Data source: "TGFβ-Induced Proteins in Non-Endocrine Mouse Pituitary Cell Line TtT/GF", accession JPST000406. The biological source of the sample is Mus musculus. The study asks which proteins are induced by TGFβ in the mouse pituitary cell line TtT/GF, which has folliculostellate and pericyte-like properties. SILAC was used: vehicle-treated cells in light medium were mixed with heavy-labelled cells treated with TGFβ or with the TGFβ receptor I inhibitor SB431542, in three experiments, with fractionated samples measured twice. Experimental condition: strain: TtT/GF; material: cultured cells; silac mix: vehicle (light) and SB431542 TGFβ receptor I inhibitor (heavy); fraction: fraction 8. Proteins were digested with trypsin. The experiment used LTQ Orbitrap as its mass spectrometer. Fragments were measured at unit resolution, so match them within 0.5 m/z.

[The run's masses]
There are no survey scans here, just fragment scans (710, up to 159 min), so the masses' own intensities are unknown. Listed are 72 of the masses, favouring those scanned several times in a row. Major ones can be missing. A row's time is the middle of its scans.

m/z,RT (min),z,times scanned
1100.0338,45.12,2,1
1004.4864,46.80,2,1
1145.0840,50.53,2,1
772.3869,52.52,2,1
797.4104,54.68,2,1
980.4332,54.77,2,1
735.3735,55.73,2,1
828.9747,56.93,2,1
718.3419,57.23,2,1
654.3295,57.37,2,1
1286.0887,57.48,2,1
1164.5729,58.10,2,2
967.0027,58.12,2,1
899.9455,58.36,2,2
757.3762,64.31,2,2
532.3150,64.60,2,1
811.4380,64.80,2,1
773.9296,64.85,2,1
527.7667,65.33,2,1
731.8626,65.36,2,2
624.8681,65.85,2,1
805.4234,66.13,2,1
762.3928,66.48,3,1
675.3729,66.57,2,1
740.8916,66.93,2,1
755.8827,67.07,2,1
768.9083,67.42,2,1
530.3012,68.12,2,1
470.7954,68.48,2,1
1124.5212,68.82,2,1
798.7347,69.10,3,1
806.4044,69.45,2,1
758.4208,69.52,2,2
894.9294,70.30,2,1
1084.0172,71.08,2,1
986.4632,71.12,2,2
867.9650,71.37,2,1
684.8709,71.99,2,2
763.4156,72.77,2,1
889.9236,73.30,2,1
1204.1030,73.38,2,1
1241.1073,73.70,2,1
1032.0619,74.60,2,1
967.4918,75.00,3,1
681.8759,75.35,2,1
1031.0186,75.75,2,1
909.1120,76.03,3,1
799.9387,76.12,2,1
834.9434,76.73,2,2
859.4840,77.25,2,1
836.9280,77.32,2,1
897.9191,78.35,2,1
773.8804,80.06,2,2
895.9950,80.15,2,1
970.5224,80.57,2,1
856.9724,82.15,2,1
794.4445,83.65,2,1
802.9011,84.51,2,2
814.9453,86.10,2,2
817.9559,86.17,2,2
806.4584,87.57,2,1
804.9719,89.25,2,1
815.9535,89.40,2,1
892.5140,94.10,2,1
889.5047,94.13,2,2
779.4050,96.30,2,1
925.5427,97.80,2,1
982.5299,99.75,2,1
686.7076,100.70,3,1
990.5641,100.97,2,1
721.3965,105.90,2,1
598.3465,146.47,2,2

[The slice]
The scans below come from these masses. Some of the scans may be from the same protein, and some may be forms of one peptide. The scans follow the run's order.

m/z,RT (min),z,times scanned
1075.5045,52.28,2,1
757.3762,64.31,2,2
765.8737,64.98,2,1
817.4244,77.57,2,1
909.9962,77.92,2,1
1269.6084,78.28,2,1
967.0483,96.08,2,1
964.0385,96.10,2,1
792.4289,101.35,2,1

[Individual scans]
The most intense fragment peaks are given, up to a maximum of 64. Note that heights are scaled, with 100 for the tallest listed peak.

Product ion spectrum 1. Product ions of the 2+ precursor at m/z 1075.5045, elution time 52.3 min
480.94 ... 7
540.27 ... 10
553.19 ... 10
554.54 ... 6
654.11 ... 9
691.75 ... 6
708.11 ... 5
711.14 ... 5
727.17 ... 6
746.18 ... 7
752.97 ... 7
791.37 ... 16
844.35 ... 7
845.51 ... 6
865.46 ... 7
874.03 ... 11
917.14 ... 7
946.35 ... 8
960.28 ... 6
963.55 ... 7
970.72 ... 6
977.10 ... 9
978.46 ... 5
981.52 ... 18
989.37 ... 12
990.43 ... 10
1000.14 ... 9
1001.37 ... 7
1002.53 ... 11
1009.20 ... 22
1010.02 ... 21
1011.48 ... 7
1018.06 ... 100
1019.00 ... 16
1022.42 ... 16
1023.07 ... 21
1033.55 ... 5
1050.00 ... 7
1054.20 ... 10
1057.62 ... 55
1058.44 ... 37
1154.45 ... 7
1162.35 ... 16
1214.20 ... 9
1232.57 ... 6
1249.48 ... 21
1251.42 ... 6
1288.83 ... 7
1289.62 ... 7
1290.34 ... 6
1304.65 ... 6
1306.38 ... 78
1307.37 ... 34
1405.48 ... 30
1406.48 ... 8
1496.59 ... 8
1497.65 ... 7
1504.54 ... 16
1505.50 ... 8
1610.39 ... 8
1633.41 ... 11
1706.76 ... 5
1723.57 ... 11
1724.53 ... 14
Likeliest peptide: DGSGSIEVVGSGQWHNINC[Carbamidomethyl]K[Label:13C(6)]
Conf.: high
Protein: Interferon-activable protein 211 (Ifi211, P0DOV1) (or a close relative)
Fragment assignments:
480.94 ... 7 [?]
540.27 ... 10 [y4]
553.19 ... 10 [?]
554.54 ... 6 [?]
654.11 ... 9 [y5]
691.75 ... 6 [?]
708.11 ... 5 [?]
711.14 ... 5 [?]
727.17 ... 6 [b8-H2O]
746.18 ... 7 [?]
752.97 ... 7 [y13 2+]
791.37 ... 16 [y6]
844.35 ... 7 [b9]
845.51 ... 6 [?]
865.46 ... 7 [?]
874.03 ... 11 [y15 2+]
917.14 ... 7 [?]
946.35 ... 8 [?]
960.28 ... 6 [?]
963.55 ... 7 [?]
970.72 ... 6 [?]
977.10 ... 9 [y7]
978.46 ... 5 [?]
981.52 ... 18 [?]
989.37 ... 12 [y18 2+]
990.43 ... 10 [?]
1000.14 ... 9 [?]
1001.37 ... 7 [?]
1002.53 ... 11 [?]
1009.20 ... 22 [?]
1010.02 ... 21 [?]
1011.48 ... 7 [?]
1018.06 ... 100 [y19 2+]
1019.00 ... 16 [?]
1022.42 ... 16 [?]
1023.07 ... 21 [?]
1033.55 ... 5 [?]
1050.00 ... 7 [?]
1054.20 ... 10 [?]
1057.62 ... 55 [?]
1058.44 ... 37 [?]
1154.45 ... 7 [?]
1162.35 ... 16 [y9]
1214.20 ... 9 [?]
1232.57 ... 6 [?]
1249.48 ... 21 [y10]
1251.42 ... 6 [?]
1288.83 ... 7 [?]
1289.62 ... 7 [?]
1290.34 ... 6 [?]
1304.65 ... 6 [?]
1306.38 ... 78 [y11]
1307.37 ... 34 [y11 iso1]
1405.48 ... 30 [y12]
1406.48 ... 8 [y12 iso1]
1496.59 ... 8 [b15]
1497.65 ... 7 [b15 iso1]
1504.54 ... 16 [y13]
1505.50 ... 8 [y13 iso1]
1610.39 ... 8 [b16]
1633.41 ... 11 [y14]
1706.76 ... 5 [b17-NH3]
1723.57 ... 11 [b17]
1724.53 ... 14 [b17 iso1]

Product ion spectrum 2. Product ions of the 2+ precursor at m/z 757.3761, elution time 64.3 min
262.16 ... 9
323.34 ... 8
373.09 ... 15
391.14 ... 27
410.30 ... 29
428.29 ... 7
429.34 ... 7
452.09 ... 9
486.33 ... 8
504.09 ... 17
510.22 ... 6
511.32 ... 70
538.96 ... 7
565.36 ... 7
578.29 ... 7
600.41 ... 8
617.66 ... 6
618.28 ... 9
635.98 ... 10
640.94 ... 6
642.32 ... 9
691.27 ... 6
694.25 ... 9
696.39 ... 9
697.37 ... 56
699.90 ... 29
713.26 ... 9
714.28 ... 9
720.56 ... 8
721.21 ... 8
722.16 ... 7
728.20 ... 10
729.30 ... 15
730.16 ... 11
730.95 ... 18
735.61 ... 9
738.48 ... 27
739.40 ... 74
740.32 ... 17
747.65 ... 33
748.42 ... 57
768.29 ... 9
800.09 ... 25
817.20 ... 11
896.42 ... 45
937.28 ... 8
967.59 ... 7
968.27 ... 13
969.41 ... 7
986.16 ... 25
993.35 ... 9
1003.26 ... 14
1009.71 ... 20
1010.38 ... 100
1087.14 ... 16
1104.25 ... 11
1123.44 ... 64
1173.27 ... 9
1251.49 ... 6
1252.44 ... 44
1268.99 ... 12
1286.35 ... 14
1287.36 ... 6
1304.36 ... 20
Likeliest peptide: C[Carbamidomethyl]TELNQAWTSLGK[Label:13C(6)]
Conf.: high
Protein: Spectrin alpha chain, non-erythrocytic 1 (Sptan1, P16546)
Fragment assignments:
262.16 ... 9 [b2]
323.34 ... 8 [y3]
373.09 ... 15 [b3-H2O]
391.14 ... 27 [b3]
410.30 ... 29 [y4]
428.29 ... 7 [?]
429.34 ... 7 [?]
452.09 ... 9 [?]
486.33 ... 8 [b4-H2O]
504.09 ... 17 [b4]
510.22 ... 6 [?]
511.32 ... 70 [y5]
538.96 ... 7 [?]
565.36 ... 7 [?]
578.29 ... 7 [?]
600.41 ... 8 [?]
617.66 ... 6 [y11-H2O 2+]
618.28 ... 9 [b5]
635.98 ... 10 [?]
640.94 ... 6 [?]
642.32 ... 9 [?]
691.27 ... 6 [?]
694.25 ... 9 [?]
696.39 ... 9 [?]
697.37 ... 56 [y6]
699.90 ... 29 [?]
713.26 ... 9 [?]
714.28 ... 9 [?]
720.56 ... 8 [?]
721.21 ... 8 [?]
722.16 ... 7 [?]
728.20 ... 10 [b6-H2O]
729.30 ... 15 [b6-NH3]
730.16 ... 11 [?]
730.95 ... 18 [?]
735.61 ... 9 [?]
738.48 ... 27 [?]
739.40 ... 74 [?]
740.32 ... 17 [?]
747.65 ... 33 [?]
748.42 ... 57 [parent-H2O 2+]
768.29 ... 9 [y7]
800.09 ... 25 [b7-NH3]
817.20 ... 11 [b7]
896.42 ... 45 [y8]
937.28 ... 8 [?]
967.59 ... 7 [?]
968.27 ... 13 [?]
969.41 ... 7 [?]
986.16 ... 25 [b8-NH3]
993.35 ... 9 [y9-NH3]
1003.26 ... 14 [b8]
1009.71 ... 20 [?]
1010.38 ... 100 [y9]
1087.14 ... 16 [?]
1104.25 ... 11 [b9]
1123.44 ... 64 [y10]
1173.27 ... 9 [b10-H2O]
1251.49 ... 6 [?]
1252.44 ... 44 [y11]
1268.99 ... 12 [?]
1286.35 ... 14 [b11-H2O]
1287.36 ... 6 [?]
1304.36 ... 20 [b11]

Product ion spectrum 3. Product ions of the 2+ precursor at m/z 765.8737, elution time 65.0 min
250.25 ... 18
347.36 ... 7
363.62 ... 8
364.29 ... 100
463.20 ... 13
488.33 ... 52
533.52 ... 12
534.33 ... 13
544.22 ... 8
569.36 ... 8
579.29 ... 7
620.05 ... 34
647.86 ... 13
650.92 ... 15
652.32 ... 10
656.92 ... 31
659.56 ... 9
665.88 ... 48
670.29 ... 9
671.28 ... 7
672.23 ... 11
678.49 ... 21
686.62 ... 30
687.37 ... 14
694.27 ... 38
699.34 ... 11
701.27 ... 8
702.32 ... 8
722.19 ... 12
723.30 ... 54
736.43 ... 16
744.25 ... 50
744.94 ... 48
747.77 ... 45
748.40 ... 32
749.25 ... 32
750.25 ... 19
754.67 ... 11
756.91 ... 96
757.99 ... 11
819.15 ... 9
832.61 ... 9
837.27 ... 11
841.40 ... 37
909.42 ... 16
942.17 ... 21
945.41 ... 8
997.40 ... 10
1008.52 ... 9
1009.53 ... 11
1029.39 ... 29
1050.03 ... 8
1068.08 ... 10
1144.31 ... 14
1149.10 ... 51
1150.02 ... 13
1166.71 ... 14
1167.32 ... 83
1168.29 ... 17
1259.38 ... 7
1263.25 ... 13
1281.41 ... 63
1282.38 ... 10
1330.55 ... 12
Likeliest peptide: VTWDSTFC[Carbamidomethyl]AVNPK[Label:13C(6)]
Conf.: high
Protein: Coronin-1B (Coro1b, Q9WUM3)
Fragment assignments:
250.25 ... 18 [y2]
347.36 ... 7 [?]
363.62 ... 8 [?]
364.29 ... 100 [y3]
463.20 ... 13 [y4]
488.33 ... 52 [?]
533.52 ... 12 [?]
534.33 ... 13 [y5]
544.22 ... 8 [?]
569.36 ... 8 [?]
579.29 ... 7 [?]
620.05 ... 34 [?]
647.86 ... 13 [?]
650.92 ... 15 [?]
652.32 ... 10 [?]
656.92 ... 31 [?]
659.56 ... 9 [?]
665.88 ... 48 [y11 2+]
670.29 ... 9 [?]
671.28 ... 7 [?]
672.23 ... 11 [b6-H2O]
678.49 ... 21 [?]
686.62 ... 30 [?]
687.37 ... 14 [?]
694.27 ... 38 [y6]
699.34 ... 11 [?]
701.27 ... 8 [?]
702.32 ... 8 [?]
722.19 ... 12 [?]
723.30 ... 54 [?]
736.43 ... 16 [?]
744.25 ... 50 [?]
744.94 ... 48 [?]
747.77 ... 45 [?]
748.40 ... 32 [?]
749.25 ... 32 [?]
750.25 ... 19 [?]
754.67 ... 11 [?]
756.91 ... 96 [parent-H2O 2+]
757.99 ... 11 [?]
819.15 ... 9 [b7-H2O]
832.61 ... 9 [?]
837.27 ... 11 [b7]
841.40 ... 37 [y7]
909.42 ... 16 [?]
942.17 ... 21 [y8]
945.41 ... 8 [?]
997.40 ... 10 [b8]
1008.52 ... 9 [?]
1009.53 ... 11 [?]
1029.39 ... 29 [y9]
1050.03 ... 8 [?]
1068.08 ... 10 [?]
1144.31 ... 14 [y10]
1149.10 ... 51 [?]
1150.02 ... 13 [?]
1166.71 ... 14 [?]
1167.32 ... 83 [b10]
1168.29 ... 17 [b10 iso1]
1259.38 ... 7 [?]
1263.25 ... 13 [?]
1281.41 ... 63 [b11]
1282.38 ... 10 [b11 iso1]
1330.55 ... 12 [y11]

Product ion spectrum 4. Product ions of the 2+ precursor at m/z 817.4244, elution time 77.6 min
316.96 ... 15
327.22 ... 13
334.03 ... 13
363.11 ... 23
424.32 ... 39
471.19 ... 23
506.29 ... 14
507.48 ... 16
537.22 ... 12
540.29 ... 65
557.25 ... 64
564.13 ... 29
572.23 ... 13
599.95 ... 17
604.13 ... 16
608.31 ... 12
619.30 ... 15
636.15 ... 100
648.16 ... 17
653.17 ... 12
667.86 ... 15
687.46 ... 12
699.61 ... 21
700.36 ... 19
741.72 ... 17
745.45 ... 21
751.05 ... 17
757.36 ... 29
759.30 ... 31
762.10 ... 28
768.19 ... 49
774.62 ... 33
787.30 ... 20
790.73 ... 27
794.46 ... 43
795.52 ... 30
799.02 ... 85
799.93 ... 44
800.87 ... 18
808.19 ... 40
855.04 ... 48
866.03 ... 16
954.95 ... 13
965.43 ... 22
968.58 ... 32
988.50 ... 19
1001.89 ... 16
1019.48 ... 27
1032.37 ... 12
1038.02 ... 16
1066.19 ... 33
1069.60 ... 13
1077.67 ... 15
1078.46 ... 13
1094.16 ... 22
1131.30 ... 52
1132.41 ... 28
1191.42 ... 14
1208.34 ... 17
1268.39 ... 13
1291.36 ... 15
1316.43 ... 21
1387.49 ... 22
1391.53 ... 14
Likeliest peptide: VFANAYLSDLGGC[Carbamidomethyl]IK[Label:13C(6)]
Conf.: high
Protein: Aldehyde dehydrogenase 1A1 (Aldh1a1, P24549)
Fragment assignments:
316.96 ... 15 [?]
327.22 ... 13 [?]
334.03 ... 13 [?]
363.11 ... 23 [?]
424.32 ... 39 [?]
471.19 ... 23 [?]
506.29 ... 14 [?]
507.48 ... 16 [?]
537.22 ... 12 [?]
540.29 ... 65 [y5]
557.25 ... 64 [?]
564.13 ... 29 [?]
572.23 ... 13 [?]
599.95 ... 17 [?]
604.13 ... 16 [?]
608.31 ... 12 [?]
619.30 ... 15 [?]
636.15 ... 100 [?]
648.16 ... 17 [b6-H2O]
653.17 ... 12 [y6]
667.86 ... 15 [?]
687.46 ... 12 [?]
699.61 ... 21 [?]
700.36 ... 19 [?]
741.72 ... 17 [?]
745.45 ... 21 [?]
751.05 ... 17 [?]
757.36 ... 29 [?]
759.30 ... 31 [?]
762.10 ... 28 [?]
768.19 ... 49 [y7]
774.62 ... 33 [?]
787.30 ... 20 [?]
790.73 ... 27 [?]
794.46 ... 43 [?]
795.52 ... 30 [?]
799.02 ... 85 [?]
799.93 ... 44 [?]
800.87 ... 18 [?]
808.19 ... 40 [parent-H2O 2+]
855.04 ... 48 [y8]
866.03 ... 16 [?]
954.95 ... 13 [?]
965.43 ... 22 [?]
968.58 ... 32 [y9]
988.50 ... 19 [?]
1001.89 ... 16 [?]
1019.48 ... 27 [?]
1032.37 ... 12 [?]
1038.02 ... 16 [?]
1066.19 ... 33 [?]
1069.60 ... 13 [?]
1077.67 ... 15 [?]
1078.46 ... 13 [?]
1094.16 ... 22 [?]
1131.30 ... 52 [y10]
1132.41 ... 28 [y10 iso1]
1191.42 ... 14 [b12-NH3]
1208.34 ... 17 [b12]
1268.39 ... 13 [?]
1291.36 ... 15 [?]
1316.43 ... 21 [y12]
1387.49 ... 22 [y13]
1391.53 ... 14 [?]

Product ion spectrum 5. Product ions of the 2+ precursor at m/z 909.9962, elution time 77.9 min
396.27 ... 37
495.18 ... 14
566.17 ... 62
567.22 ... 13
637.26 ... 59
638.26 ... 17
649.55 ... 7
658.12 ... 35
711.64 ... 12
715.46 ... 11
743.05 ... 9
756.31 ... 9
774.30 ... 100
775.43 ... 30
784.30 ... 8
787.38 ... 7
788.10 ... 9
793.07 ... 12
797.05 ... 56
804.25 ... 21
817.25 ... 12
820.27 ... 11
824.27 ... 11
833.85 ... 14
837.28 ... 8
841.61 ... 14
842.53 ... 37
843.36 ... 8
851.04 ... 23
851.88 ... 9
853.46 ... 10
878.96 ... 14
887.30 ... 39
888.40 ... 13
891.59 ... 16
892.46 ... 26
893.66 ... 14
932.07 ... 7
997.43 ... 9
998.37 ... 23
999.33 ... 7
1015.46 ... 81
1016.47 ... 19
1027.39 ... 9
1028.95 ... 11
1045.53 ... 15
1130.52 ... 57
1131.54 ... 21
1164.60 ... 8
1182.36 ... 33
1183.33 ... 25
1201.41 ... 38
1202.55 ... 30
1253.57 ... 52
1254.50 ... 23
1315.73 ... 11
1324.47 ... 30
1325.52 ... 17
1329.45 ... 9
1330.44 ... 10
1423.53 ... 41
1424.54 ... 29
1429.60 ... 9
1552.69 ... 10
Likeliest peptide: LLYDLADQLHAAVGASR[Label:13C(6)]
Conf.: high
Protein: Electron transfer flavoprotein subunit alpha, mitochondrial (Etfa, Q99LC5)
Fragment assignments:
396.27 ... 37 [y4]
495.18 ... 14 [y5]
566.17 ... 62 [y6]
567.22 ... 13 [y6 iso1]
637.26 ... 59 [y7]
638.26 ... 17 [y7 iso1]
649.55 ... 7 [?]
658.12 ... 35 [y13 2+]
711.64 ... 12 [?]
715.46 ... 11 [y14 2+]
743.05 ... 9 [?]
756.31 ... 9 [y8-H2O]
774.30 ... 100 [y8]
775.43 ... 30 [y8 iso1]
784.30 ... 8 [?]
787.38 ... 7 [b7-NH3]
788.10 ... 9 [?]
793.07 ... 12 [?]
797.05 ... 56 [y15 2+]
804.25 ... 21 [b7]
817.25 ... 12 [?]
820.27 ... 11 [?]
824.27 ... 11 [?]
833.85 ... 14 [?]
837.28 ... 8 [?]
841.61 ... 14 [?]
842.53 ... 37 [?]
843.36 ... 8 [?]
851.04 ... 23 [?]
851.88 ... 9 [?]
853.46 ... 10 [y16 2+]
878.96 ... 14 [?]
887.30 ... 39 [y9]
888.40 ... 13 [y9 iso1]
891.59 ... 16 [?]
892.46 ... 26 [?]
893.66 ... 14 [?]
932.07 ... 7 [b8]
997.43 ... 9 [y10-H2O]
998.37 ... 23 [y10-NH3]
999.33 ... 7 [y10-NH3 iso1]
1015.46 ... 81 [y10]
1016.47 ... 19 [y10 iso1]
1027.39 ... 9 [b9-H2O]
1028.95 ... 11 [?]
1045.53 ... 15 [b9]
1130.52 ... 57 [y11]
1131.54 ... 21 [y11 iso1]
1164.60 ... 8 [b10-H2O]
1182.36 ... 33 [b10]
1183.33 ... 25 [b10 iso1]
1201.41 ... 38 [y12]
1202.55 ... 30 [y12 iso1]
1253.57 ... 52 [b11]
1254.50 ... 23 [b11 iso1]
1315.73 ... 11 [?]
1324.47 ... 30 [b12]
1325.52 ... 17 [b12 iso1]
1329.45 ... 9 [?]
1330.44 ... 10 [?]
1423.53 ... 41 [b13]
1424.54 ... 29 [b13 iso1]
1429.60 ... 9 [y14]
1552.69 ... 10 [?]

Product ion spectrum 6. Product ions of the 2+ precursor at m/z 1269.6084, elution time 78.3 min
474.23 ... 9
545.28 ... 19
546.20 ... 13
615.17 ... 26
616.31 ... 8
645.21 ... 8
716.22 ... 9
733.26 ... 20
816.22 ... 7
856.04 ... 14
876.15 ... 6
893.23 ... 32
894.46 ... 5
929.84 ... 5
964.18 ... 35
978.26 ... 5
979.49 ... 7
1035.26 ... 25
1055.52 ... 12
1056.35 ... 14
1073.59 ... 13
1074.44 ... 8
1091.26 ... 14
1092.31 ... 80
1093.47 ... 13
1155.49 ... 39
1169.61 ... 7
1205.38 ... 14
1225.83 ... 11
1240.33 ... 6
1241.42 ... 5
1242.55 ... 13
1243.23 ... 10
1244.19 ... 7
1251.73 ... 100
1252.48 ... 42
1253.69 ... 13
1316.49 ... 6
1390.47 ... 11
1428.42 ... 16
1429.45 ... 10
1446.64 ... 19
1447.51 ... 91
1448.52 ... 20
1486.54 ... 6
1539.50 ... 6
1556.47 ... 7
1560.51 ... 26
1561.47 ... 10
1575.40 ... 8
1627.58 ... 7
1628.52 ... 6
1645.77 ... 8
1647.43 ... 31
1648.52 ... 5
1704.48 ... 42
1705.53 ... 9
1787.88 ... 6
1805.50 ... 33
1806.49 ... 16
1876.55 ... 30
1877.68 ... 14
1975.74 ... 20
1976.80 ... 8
Likeliest peptide: QAFTDVATGSLGQGLGAAC[Carbamidomethyl]GMAYTGK[Label:13C(6)]
Conf.: high
Protein: Transketolase (Tkt, P40142)
Fragment assignments:
474.23 ... 9 [y4]
545.28 ... 19 [y5]
546.20 ... 13 [?]
615.17 ... 26 [?]
616.31 ... 8 [?]
645.21 ... 8 [b6-NH3]
716.22 ... 9 [b7-NH3 or y7-NH3]
733.26 ... 20 [y7 or b7]
816.22 ... 7 [b8-H2O]
856.04 ... 14 [?]
876.15 ... 6 [y8-NH3]
893.23 ... 32 [y8]
894.46 ... 5 [?]
929.84 ... 5 [y20-H2O 2+]
964.18 ... 35 [y9]
978.26 ... 5 [b10]
979.49 ... 7 [y21-H2O 2+]
1035.26 ... 25 [y10]
1055.52 ... 12 [?]
1056.35 ... 14 [?]
1073.59 ... 13 [?]
1074.44 ... 8 [?]
1091.26 ... 14 [b11]
1092.31 ... 80 [y11]
1093.47 ... 13 [y11 iso1]
1155.49 ... 39 [?]
1169.61 ... 7 [?]
1205.38 ... 14 [y12]
1225.83 ... 11 [?]
1240.33 ... 6 [?]
1241.42 ... 5 [?]
1242.55 ... 13 [?]
1243.23 ... 10 [?]
1244.19 ... 7 [?]
1251.73 ... 100 [?]
1252.48 ... 42 [?]
1253.69 ... 13 [?]
1316.49 ... 6 [b14-NH3]
1390.47 ... 11 [y14]
1428.42 ... 16 [b15-H2O]
1429.45 ... 10 [b15-H2O iso1]
1446.64 ... 19 [b15]
1447.51 ... 91 [y15]
1448.52 ... 20 [y15 iso1]
1486.54 ... 6 [b16-NH3]
1539.50 ... 6 [?]
1556.47 ... 7 [b17-H2O]
1560.51 ... 26 [y16]
1561.47 ... 10 [y16 iso1]
1575.40 ... 8 [?]
1627.58 ... 7 [b18-H2O]
1628.52 ... 6 [?]
1645.77 ... 8 [b18]
1647.43 ... 31 [y17]
1648.52 ... 5 [y17 iso1]
1704.48 ... 42 [y18]
1705.53 ... 9 [y18 iso1]
1787.88 ... 6 [?]
1805.50 ... 33 [y19]
1806.49 ... 16 [y19 iso1]
1876.55 ... 30 [y20]
1877.68 ... 14 [y20 iso1]
1975.74 ... 20 [y21]
1976.80 ... 8 [?]

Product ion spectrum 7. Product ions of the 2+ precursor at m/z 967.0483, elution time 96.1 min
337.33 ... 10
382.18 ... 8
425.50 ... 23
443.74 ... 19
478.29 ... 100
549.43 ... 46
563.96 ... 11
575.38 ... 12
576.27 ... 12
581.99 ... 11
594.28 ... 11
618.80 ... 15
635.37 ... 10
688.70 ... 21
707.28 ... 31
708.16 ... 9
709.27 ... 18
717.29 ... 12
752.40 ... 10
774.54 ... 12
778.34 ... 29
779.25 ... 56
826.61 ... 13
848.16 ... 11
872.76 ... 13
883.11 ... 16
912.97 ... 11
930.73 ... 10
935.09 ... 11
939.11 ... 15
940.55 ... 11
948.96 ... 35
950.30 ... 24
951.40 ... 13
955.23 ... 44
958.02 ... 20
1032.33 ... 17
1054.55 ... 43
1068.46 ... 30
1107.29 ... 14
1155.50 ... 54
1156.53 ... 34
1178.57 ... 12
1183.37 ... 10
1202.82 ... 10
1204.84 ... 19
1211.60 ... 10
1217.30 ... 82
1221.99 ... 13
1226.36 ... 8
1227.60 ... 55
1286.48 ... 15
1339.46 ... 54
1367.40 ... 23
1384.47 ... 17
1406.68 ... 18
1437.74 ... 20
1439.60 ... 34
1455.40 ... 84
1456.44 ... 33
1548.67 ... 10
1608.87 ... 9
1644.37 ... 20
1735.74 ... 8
Likeliest peptide: LPNGLVIASLENYAPLSR[Label:13C(6)]
Conf.: high
Protein: Cytochrome b-c1 complex subunit 2, mitochondrial (Uqcrc2, Q9DB77)
Fragment assignments:
337.33 ... 10 [?]
382.18 ... 8 [b4]
425.50 ... 23 [?]
443.74 ... 19 [?]
478.29 ... 100 [y4]
549.43 ... 46 [y5]
563.96 ... 11 [?]
575.38 ... 12 [?]
576.27 ... 12 [?]
581.99 ... 11 [?]
594.28 ... 11 [b6]
618.80 ... 15 [?]
635.37 ... 10 [?]
688.70 ... 21 [?]
707.28 ... 31 [b7]
708.16 ... 9 [b7 iso1]
709.27 ... 18 [?]
717.29 ... 12 [?]
752.40 ... 10 [?]
774.54 ... 12 [?]
778.34 ... 29 [b8]
779.25 ... 56 [?]
826.61 ... 13 [?]
848.16 ... 11 [?]
872.76 ... 13 [?]
883.11 ... 16 [?]
912.97 ... 11 [?]
930.73 ... 10 [?]
935.09 ... 11 [?]
939.11 ... 15 [?]
940.55 ... 11 [?]
948.96 ... 35 [?]
950.30 ... 24 [?]
951.40 ... 13 [?]
955.23 ... 44 [y8]
958.02 ... 20 [parent-H2O 2+]
1032.33 ... 17 [?]
1054.55 ... 43 [?]
1068.46 ... 30 [y9]
1107.29 ... 14 [?]
1155.50 ... 54 [y10]
1156.53 ... 34 [y10 iso1]
1178.57 ... 12 [?]
1183.37 ... 10 [?]
1202.82 ... 10 [?]
1204.84 ... 19 [?]
1211.60 ... 10 [?]
1217.30 ... 82 [?]
1221.99 ... 13 [?]
1226.36 ... 8 [y11]
1227.60 ... 55 [?]
1286.48 ... 15 [?]
1339.46 ... 54 [y12]
1367.40 ... 23 [?]
1384.47 ... 17 [b13]
1406.68 ... 18 [?]
1437.74 ... 20 [b14-H2O]
1439.60 ... 34 [?]
1455.40 ... 84 [?]
1456.44 ... 33 [?]
1548.67 ... 10 [?]
1608.87 ... 9 [y15]
1644.37 ... 20 [?]
1735.74 ... 8 [b17-NH3]

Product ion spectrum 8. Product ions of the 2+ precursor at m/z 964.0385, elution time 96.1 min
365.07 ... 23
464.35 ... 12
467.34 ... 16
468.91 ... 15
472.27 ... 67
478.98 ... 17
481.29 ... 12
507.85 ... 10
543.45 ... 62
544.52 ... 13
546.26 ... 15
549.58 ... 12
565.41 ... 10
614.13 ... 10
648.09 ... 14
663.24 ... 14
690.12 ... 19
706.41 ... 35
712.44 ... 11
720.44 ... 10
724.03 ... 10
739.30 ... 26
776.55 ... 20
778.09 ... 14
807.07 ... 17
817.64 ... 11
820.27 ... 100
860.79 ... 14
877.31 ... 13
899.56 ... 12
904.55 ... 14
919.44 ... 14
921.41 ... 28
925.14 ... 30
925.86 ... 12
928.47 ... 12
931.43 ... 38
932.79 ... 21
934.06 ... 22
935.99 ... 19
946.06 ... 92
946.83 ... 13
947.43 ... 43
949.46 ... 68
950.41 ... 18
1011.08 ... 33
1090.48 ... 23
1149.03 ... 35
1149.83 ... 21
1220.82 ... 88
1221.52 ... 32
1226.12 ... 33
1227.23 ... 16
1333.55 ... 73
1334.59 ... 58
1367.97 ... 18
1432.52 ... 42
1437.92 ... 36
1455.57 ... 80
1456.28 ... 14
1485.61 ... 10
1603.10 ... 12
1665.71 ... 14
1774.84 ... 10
Against scan 7, the neutral mass is about 6.02 Da lighter. Shifted by that mass: scan 7's y4 to 472.27, y5 to 543.45, y8 to 949.46, y11 to 1220.82, y12 to 1333.55.
Likeliest peptide: LPNGLVIASLENYAPLSR
Conf.: high
Protein: Cytochrome b-c1 complex subunit 2, mitochondrial (Uqcrc2, Q9DB77)
Fragment assignments:
365.07 ... 23 [b4-NH3]
464.35 ... 12 [?]
467.34 ... 16 [a5]
468.91 ... 15 [?]
472.27 ... 67 [y4]
478.98 ... 17 [?]
481.29 ... 12 [?]
507.85 ... 10 [?]
543.45 ... 62 [y5]
544.52 ... 13 [y5 iso1]
546.26 ... 15 [?]
549.58 ... 12 [?]
565.41 ... 10 [?]
614.13 ... 10 [?]
648.09 ... 14 [?]
663.24 ... 14 [?]
690.12 ... 19 [?]
706.41 ... 35 [y6]
712.44 ... 11 [?]
720.44 ... 10 [?]
724.03 ... 10 [?]
739.30 ... 26 [?]
776.55 ... 20 [?]
778.09 ... 14 [?]
807.07 ... 17 [?]
817.64 ... 11 [?]
820.27 ... 100 [y7]
860.79 ... 14 [?]
877.31 ... 13 [?]
899.56 ... 12 [?]
904.55 ... 14 [?]
919.44 ... 14 [?]
921.41 ... 28 [?]
925.14 ... 30 [?]
925.86 ... 12 [?]
928.47 ... 12 [?]
931.43 ... 38 [y8-H2O]
932.79 ... 21 [?]
934.06 ... 22 [?]
935.99 ... 19 [?]
946.06 ... 92 [?]
946.83 ... 13 [?]
947.43 ... 43 [?]
949.46 ... 68 [y8]
950.41 ... 18 [y8 iso1]
1011.08 ... 33 [?]
1090.48 ... 23 [b11-NH3]
1149.03 ... 35 [?]
1149.83 ... 21 [?]
1220.82 ... 88 [y11]
1221.52 ... 32 [b12]
1226.12 ... 33 [?]
1227.23 ... 16 [?]
1333.55 ... 73 [y12]
1334.59 ... 58 [y12 iso1]
1367.97 ... 18 [?]
1432.52 ... 42 [y13]
1437.92 ... 36 [?]
1455.57 ... 80 [b14]
1456.28 ... 14 [?]
1485.61 ... 10 [?]
1603.10 ... 12 [?]
1665.71 ... 14 [b16]
1774.84 ... 10 [?]

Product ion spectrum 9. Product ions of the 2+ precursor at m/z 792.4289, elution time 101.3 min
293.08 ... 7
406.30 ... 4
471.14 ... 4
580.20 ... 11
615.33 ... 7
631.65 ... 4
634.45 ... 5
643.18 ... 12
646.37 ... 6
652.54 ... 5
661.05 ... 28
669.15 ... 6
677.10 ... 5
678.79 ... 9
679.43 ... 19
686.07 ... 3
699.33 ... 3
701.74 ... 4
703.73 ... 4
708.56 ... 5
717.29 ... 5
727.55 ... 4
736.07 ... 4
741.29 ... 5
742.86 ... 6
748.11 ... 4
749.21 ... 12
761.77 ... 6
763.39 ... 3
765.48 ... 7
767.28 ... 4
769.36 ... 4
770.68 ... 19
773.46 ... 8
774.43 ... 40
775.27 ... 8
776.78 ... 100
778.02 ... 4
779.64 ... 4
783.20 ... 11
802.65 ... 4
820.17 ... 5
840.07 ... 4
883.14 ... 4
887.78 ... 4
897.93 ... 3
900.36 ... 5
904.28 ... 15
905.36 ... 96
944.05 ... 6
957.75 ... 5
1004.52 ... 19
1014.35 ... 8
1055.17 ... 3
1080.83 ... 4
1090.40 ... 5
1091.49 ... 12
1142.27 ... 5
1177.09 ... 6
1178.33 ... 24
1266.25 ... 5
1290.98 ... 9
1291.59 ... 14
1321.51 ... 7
Likeliest peptide: YEISSVPTFLFFK[Label:13C(6)]
Conf.: high
Protein: Glutaredoxin-3 (Glrx3, Q9CQM9)
Fragment assignments:
293.08 ... 7 [b2]
406.30 ... 4 [b3]
471.14 ... 4 [?]
580.20 ... 11 [b5]
615.33 ... 7 [?]
631.65 ... 4 [?]
634.45 ... 5 [?]
643.18 ... 12 [?]
646.37 ... 6 [y11 2+]
652.54 ... 5 [?]
661.05 ... 28 [?]
669.15 ... 6 [?]
677.10 ... 5 [?]
678.79 ... 9 [?]
679.43 ... 19 [b6]
686.07 ... 3 [?]
699.33 ... 3 [?]
701.74 ... 4 [?]
703.73 ... 4 [?]
708.56 ... 5 [?]
717.29 ... 5 [?]
727.55 ... 4 [?]
736.07 ... 4 [?]
741.29 ... 5 [?]
742.86 ... 6 [?]
748.11 ... 4 [?]
749.21 ... 12 [?]
761.77 ... 6 [?]
763.39 ... 3 [?]
765.48 ... 7 [?]
767.28 ... 4 [?]
769.36 ... 4 [?]
770.68 ... 19 [?]
773.46 ... 8 [?]
774.43 ... 40 [?]
775.27 ... 8 [?]
776.78 ... 100 [?]
778.02 ... 4 [?]
779.64 ... 4 [?]
783.20 ... 11 [parent-H2O 2+]
802.65 ... 4 [?]
820.17 ... 5 [?]
840.07 ... 4 [?]
883.14 ... 4 [?]
887.78 ... 4 [?]
897.93 ... 3 [?]
900.36 ... 5 [?]
904.28 ... 15 [?]
905.36 ... 96 [y7]
944.05 ... 6 [?]
957.75 ... 5 [?]
1004.52 ... 19 [y8]
1014.35 ... 8 [?]
1055.17 ... 3 [?]
1080.83 ... 4 [?]
1090.40 ... 5 [?]
1091.49 ... 12 [y9]
1142.27 ... 5 [?]
1177.09 ... 6 [?]
1178.33 ... 24 [y10]
1266.25 ... 5 [?]
1290.98 ... 9 [?]
1291.59 ... 14 [y11]
1321.51 ... 7 [?]

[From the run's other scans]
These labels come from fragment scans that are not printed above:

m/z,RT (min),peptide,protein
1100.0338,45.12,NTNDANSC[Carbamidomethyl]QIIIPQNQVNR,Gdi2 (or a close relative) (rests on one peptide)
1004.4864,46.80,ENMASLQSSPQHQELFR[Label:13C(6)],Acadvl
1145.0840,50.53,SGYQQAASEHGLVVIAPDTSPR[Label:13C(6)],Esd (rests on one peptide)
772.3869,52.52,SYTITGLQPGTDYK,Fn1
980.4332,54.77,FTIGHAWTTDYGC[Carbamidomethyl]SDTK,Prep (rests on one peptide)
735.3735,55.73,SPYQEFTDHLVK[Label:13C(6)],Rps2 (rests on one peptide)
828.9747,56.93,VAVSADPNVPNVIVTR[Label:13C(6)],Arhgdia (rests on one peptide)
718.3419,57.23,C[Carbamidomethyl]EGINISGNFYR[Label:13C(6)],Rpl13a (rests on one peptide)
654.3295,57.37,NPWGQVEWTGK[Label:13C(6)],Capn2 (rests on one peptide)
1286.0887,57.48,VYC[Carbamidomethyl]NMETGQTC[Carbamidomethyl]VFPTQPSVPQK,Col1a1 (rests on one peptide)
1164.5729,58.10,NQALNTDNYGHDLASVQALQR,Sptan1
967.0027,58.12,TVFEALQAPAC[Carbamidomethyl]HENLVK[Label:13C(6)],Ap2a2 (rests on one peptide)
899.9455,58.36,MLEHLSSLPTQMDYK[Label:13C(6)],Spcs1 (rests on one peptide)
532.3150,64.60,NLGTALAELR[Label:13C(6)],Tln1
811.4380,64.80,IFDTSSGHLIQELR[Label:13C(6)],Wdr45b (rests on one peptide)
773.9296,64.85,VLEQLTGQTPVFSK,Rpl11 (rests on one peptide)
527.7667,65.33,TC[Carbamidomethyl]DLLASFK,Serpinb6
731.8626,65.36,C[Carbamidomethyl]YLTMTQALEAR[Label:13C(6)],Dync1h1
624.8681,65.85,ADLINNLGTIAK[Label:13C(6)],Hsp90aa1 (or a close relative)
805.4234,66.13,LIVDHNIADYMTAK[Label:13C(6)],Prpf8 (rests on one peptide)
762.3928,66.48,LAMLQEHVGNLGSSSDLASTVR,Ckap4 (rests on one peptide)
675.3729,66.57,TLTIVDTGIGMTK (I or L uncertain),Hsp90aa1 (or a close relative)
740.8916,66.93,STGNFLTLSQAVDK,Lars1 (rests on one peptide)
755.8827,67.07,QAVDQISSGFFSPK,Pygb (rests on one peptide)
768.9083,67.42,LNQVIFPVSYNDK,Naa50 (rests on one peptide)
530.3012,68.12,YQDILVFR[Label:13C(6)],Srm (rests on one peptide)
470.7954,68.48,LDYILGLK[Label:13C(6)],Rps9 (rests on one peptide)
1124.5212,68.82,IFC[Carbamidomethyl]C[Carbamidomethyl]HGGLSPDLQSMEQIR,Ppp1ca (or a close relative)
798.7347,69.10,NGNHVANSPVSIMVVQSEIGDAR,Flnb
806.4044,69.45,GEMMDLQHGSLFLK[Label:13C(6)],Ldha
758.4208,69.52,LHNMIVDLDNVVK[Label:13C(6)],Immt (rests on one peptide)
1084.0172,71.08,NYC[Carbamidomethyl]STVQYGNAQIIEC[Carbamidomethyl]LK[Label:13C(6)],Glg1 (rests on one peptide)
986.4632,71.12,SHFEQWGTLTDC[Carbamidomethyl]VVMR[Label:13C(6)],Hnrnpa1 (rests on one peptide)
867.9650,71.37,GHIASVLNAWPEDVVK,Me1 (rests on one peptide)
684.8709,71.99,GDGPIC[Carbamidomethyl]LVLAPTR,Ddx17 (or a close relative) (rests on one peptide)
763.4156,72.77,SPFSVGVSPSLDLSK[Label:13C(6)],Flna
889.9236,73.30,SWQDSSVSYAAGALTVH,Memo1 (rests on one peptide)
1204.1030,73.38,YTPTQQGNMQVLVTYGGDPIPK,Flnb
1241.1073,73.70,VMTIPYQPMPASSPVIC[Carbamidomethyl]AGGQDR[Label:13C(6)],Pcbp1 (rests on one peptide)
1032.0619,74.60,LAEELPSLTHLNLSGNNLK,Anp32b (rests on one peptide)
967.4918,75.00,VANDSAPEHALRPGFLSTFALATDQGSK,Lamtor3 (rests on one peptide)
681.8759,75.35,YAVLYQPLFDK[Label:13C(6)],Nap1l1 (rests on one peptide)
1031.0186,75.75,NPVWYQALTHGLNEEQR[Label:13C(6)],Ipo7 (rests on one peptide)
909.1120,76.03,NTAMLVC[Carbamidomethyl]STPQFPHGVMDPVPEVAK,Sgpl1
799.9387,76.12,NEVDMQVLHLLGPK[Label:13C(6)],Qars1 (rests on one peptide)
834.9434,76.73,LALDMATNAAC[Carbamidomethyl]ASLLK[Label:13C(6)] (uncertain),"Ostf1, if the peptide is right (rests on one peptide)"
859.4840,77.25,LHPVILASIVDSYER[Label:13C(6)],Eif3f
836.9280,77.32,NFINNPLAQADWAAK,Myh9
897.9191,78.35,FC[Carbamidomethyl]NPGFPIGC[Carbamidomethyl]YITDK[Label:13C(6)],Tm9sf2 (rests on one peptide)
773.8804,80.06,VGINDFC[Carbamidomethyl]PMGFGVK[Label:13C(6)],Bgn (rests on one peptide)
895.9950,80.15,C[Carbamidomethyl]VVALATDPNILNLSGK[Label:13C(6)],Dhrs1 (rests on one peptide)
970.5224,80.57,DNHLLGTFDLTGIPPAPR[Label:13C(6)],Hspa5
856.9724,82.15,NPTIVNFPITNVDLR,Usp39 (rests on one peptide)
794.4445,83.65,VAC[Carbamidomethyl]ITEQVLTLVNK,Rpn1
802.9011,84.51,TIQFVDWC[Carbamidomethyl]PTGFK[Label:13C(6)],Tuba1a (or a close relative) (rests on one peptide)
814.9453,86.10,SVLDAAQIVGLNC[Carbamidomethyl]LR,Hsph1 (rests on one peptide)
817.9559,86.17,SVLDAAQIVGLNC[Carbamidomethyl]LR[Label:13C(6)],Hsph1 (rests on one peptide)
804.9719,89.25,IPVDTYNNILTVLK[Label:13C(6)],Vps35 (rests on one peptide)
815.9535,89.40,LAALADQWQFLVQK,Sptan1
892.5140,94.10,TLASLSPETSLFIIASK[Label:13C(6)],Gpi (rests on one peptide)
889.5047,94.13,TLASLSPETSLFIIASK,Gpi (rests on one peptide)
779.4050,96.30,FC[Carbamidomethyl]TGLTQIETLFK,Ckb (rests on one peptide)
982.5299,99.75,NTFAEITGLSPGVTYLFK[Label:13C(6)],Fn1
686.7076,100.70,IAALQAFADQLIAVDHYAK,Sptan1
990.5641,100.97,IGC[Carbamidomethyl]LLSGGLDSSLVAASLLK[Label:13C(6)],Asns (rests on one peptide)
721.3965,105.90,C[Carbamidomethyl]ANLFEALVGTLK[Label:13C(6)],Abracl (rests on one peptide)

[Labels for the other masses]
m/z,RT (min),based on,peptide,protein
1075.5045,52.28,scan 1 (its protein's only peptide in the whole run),DGSGSIEVVGSGQWHNINC[Carbamidomethyl]K[Label:13C(6)],Ifi211 (or a close relative) (rests on one peptide)
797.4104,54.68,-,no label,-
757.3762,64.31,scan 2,C[Carbamidomethyl]TELNQAWTSLGK[Label:13C(6)],Sptan1
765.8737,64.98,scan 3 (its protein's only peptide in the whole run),VTWDSTFC[Carbamidomethyl]AVNPK[Label:13C(6)],Coro1b (rests on one peptide)
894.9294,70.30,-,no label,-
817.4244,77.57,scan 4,VFANAYLSDLGGC[Carbamidomethyl]IK[Label:13C(6)],Aldh1a1
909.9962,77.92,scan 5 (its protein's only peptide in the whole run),LLYDLADQLHAAVGASR[Label:13C(6)],Etfa (rests on one peptide)
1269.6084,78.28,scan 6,QAFTDVATGSLGQGLGAAC[Carbamidomethyl]GMAYTGK[Label:13C(6)],Tkt
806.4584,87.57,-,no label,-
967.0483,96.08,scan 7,LPNGLVIASLENYAPLSR[Label:13C(6)],Uqcrc2
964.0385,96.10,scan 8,LPNGLVIASLENYAPLSR,Uqcrc2
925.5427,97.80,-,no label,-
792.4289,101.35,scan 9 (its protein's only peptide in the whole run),YEISSVPTFLFFK[Label:13C(6)],Glrx3 (rests on one peptide)
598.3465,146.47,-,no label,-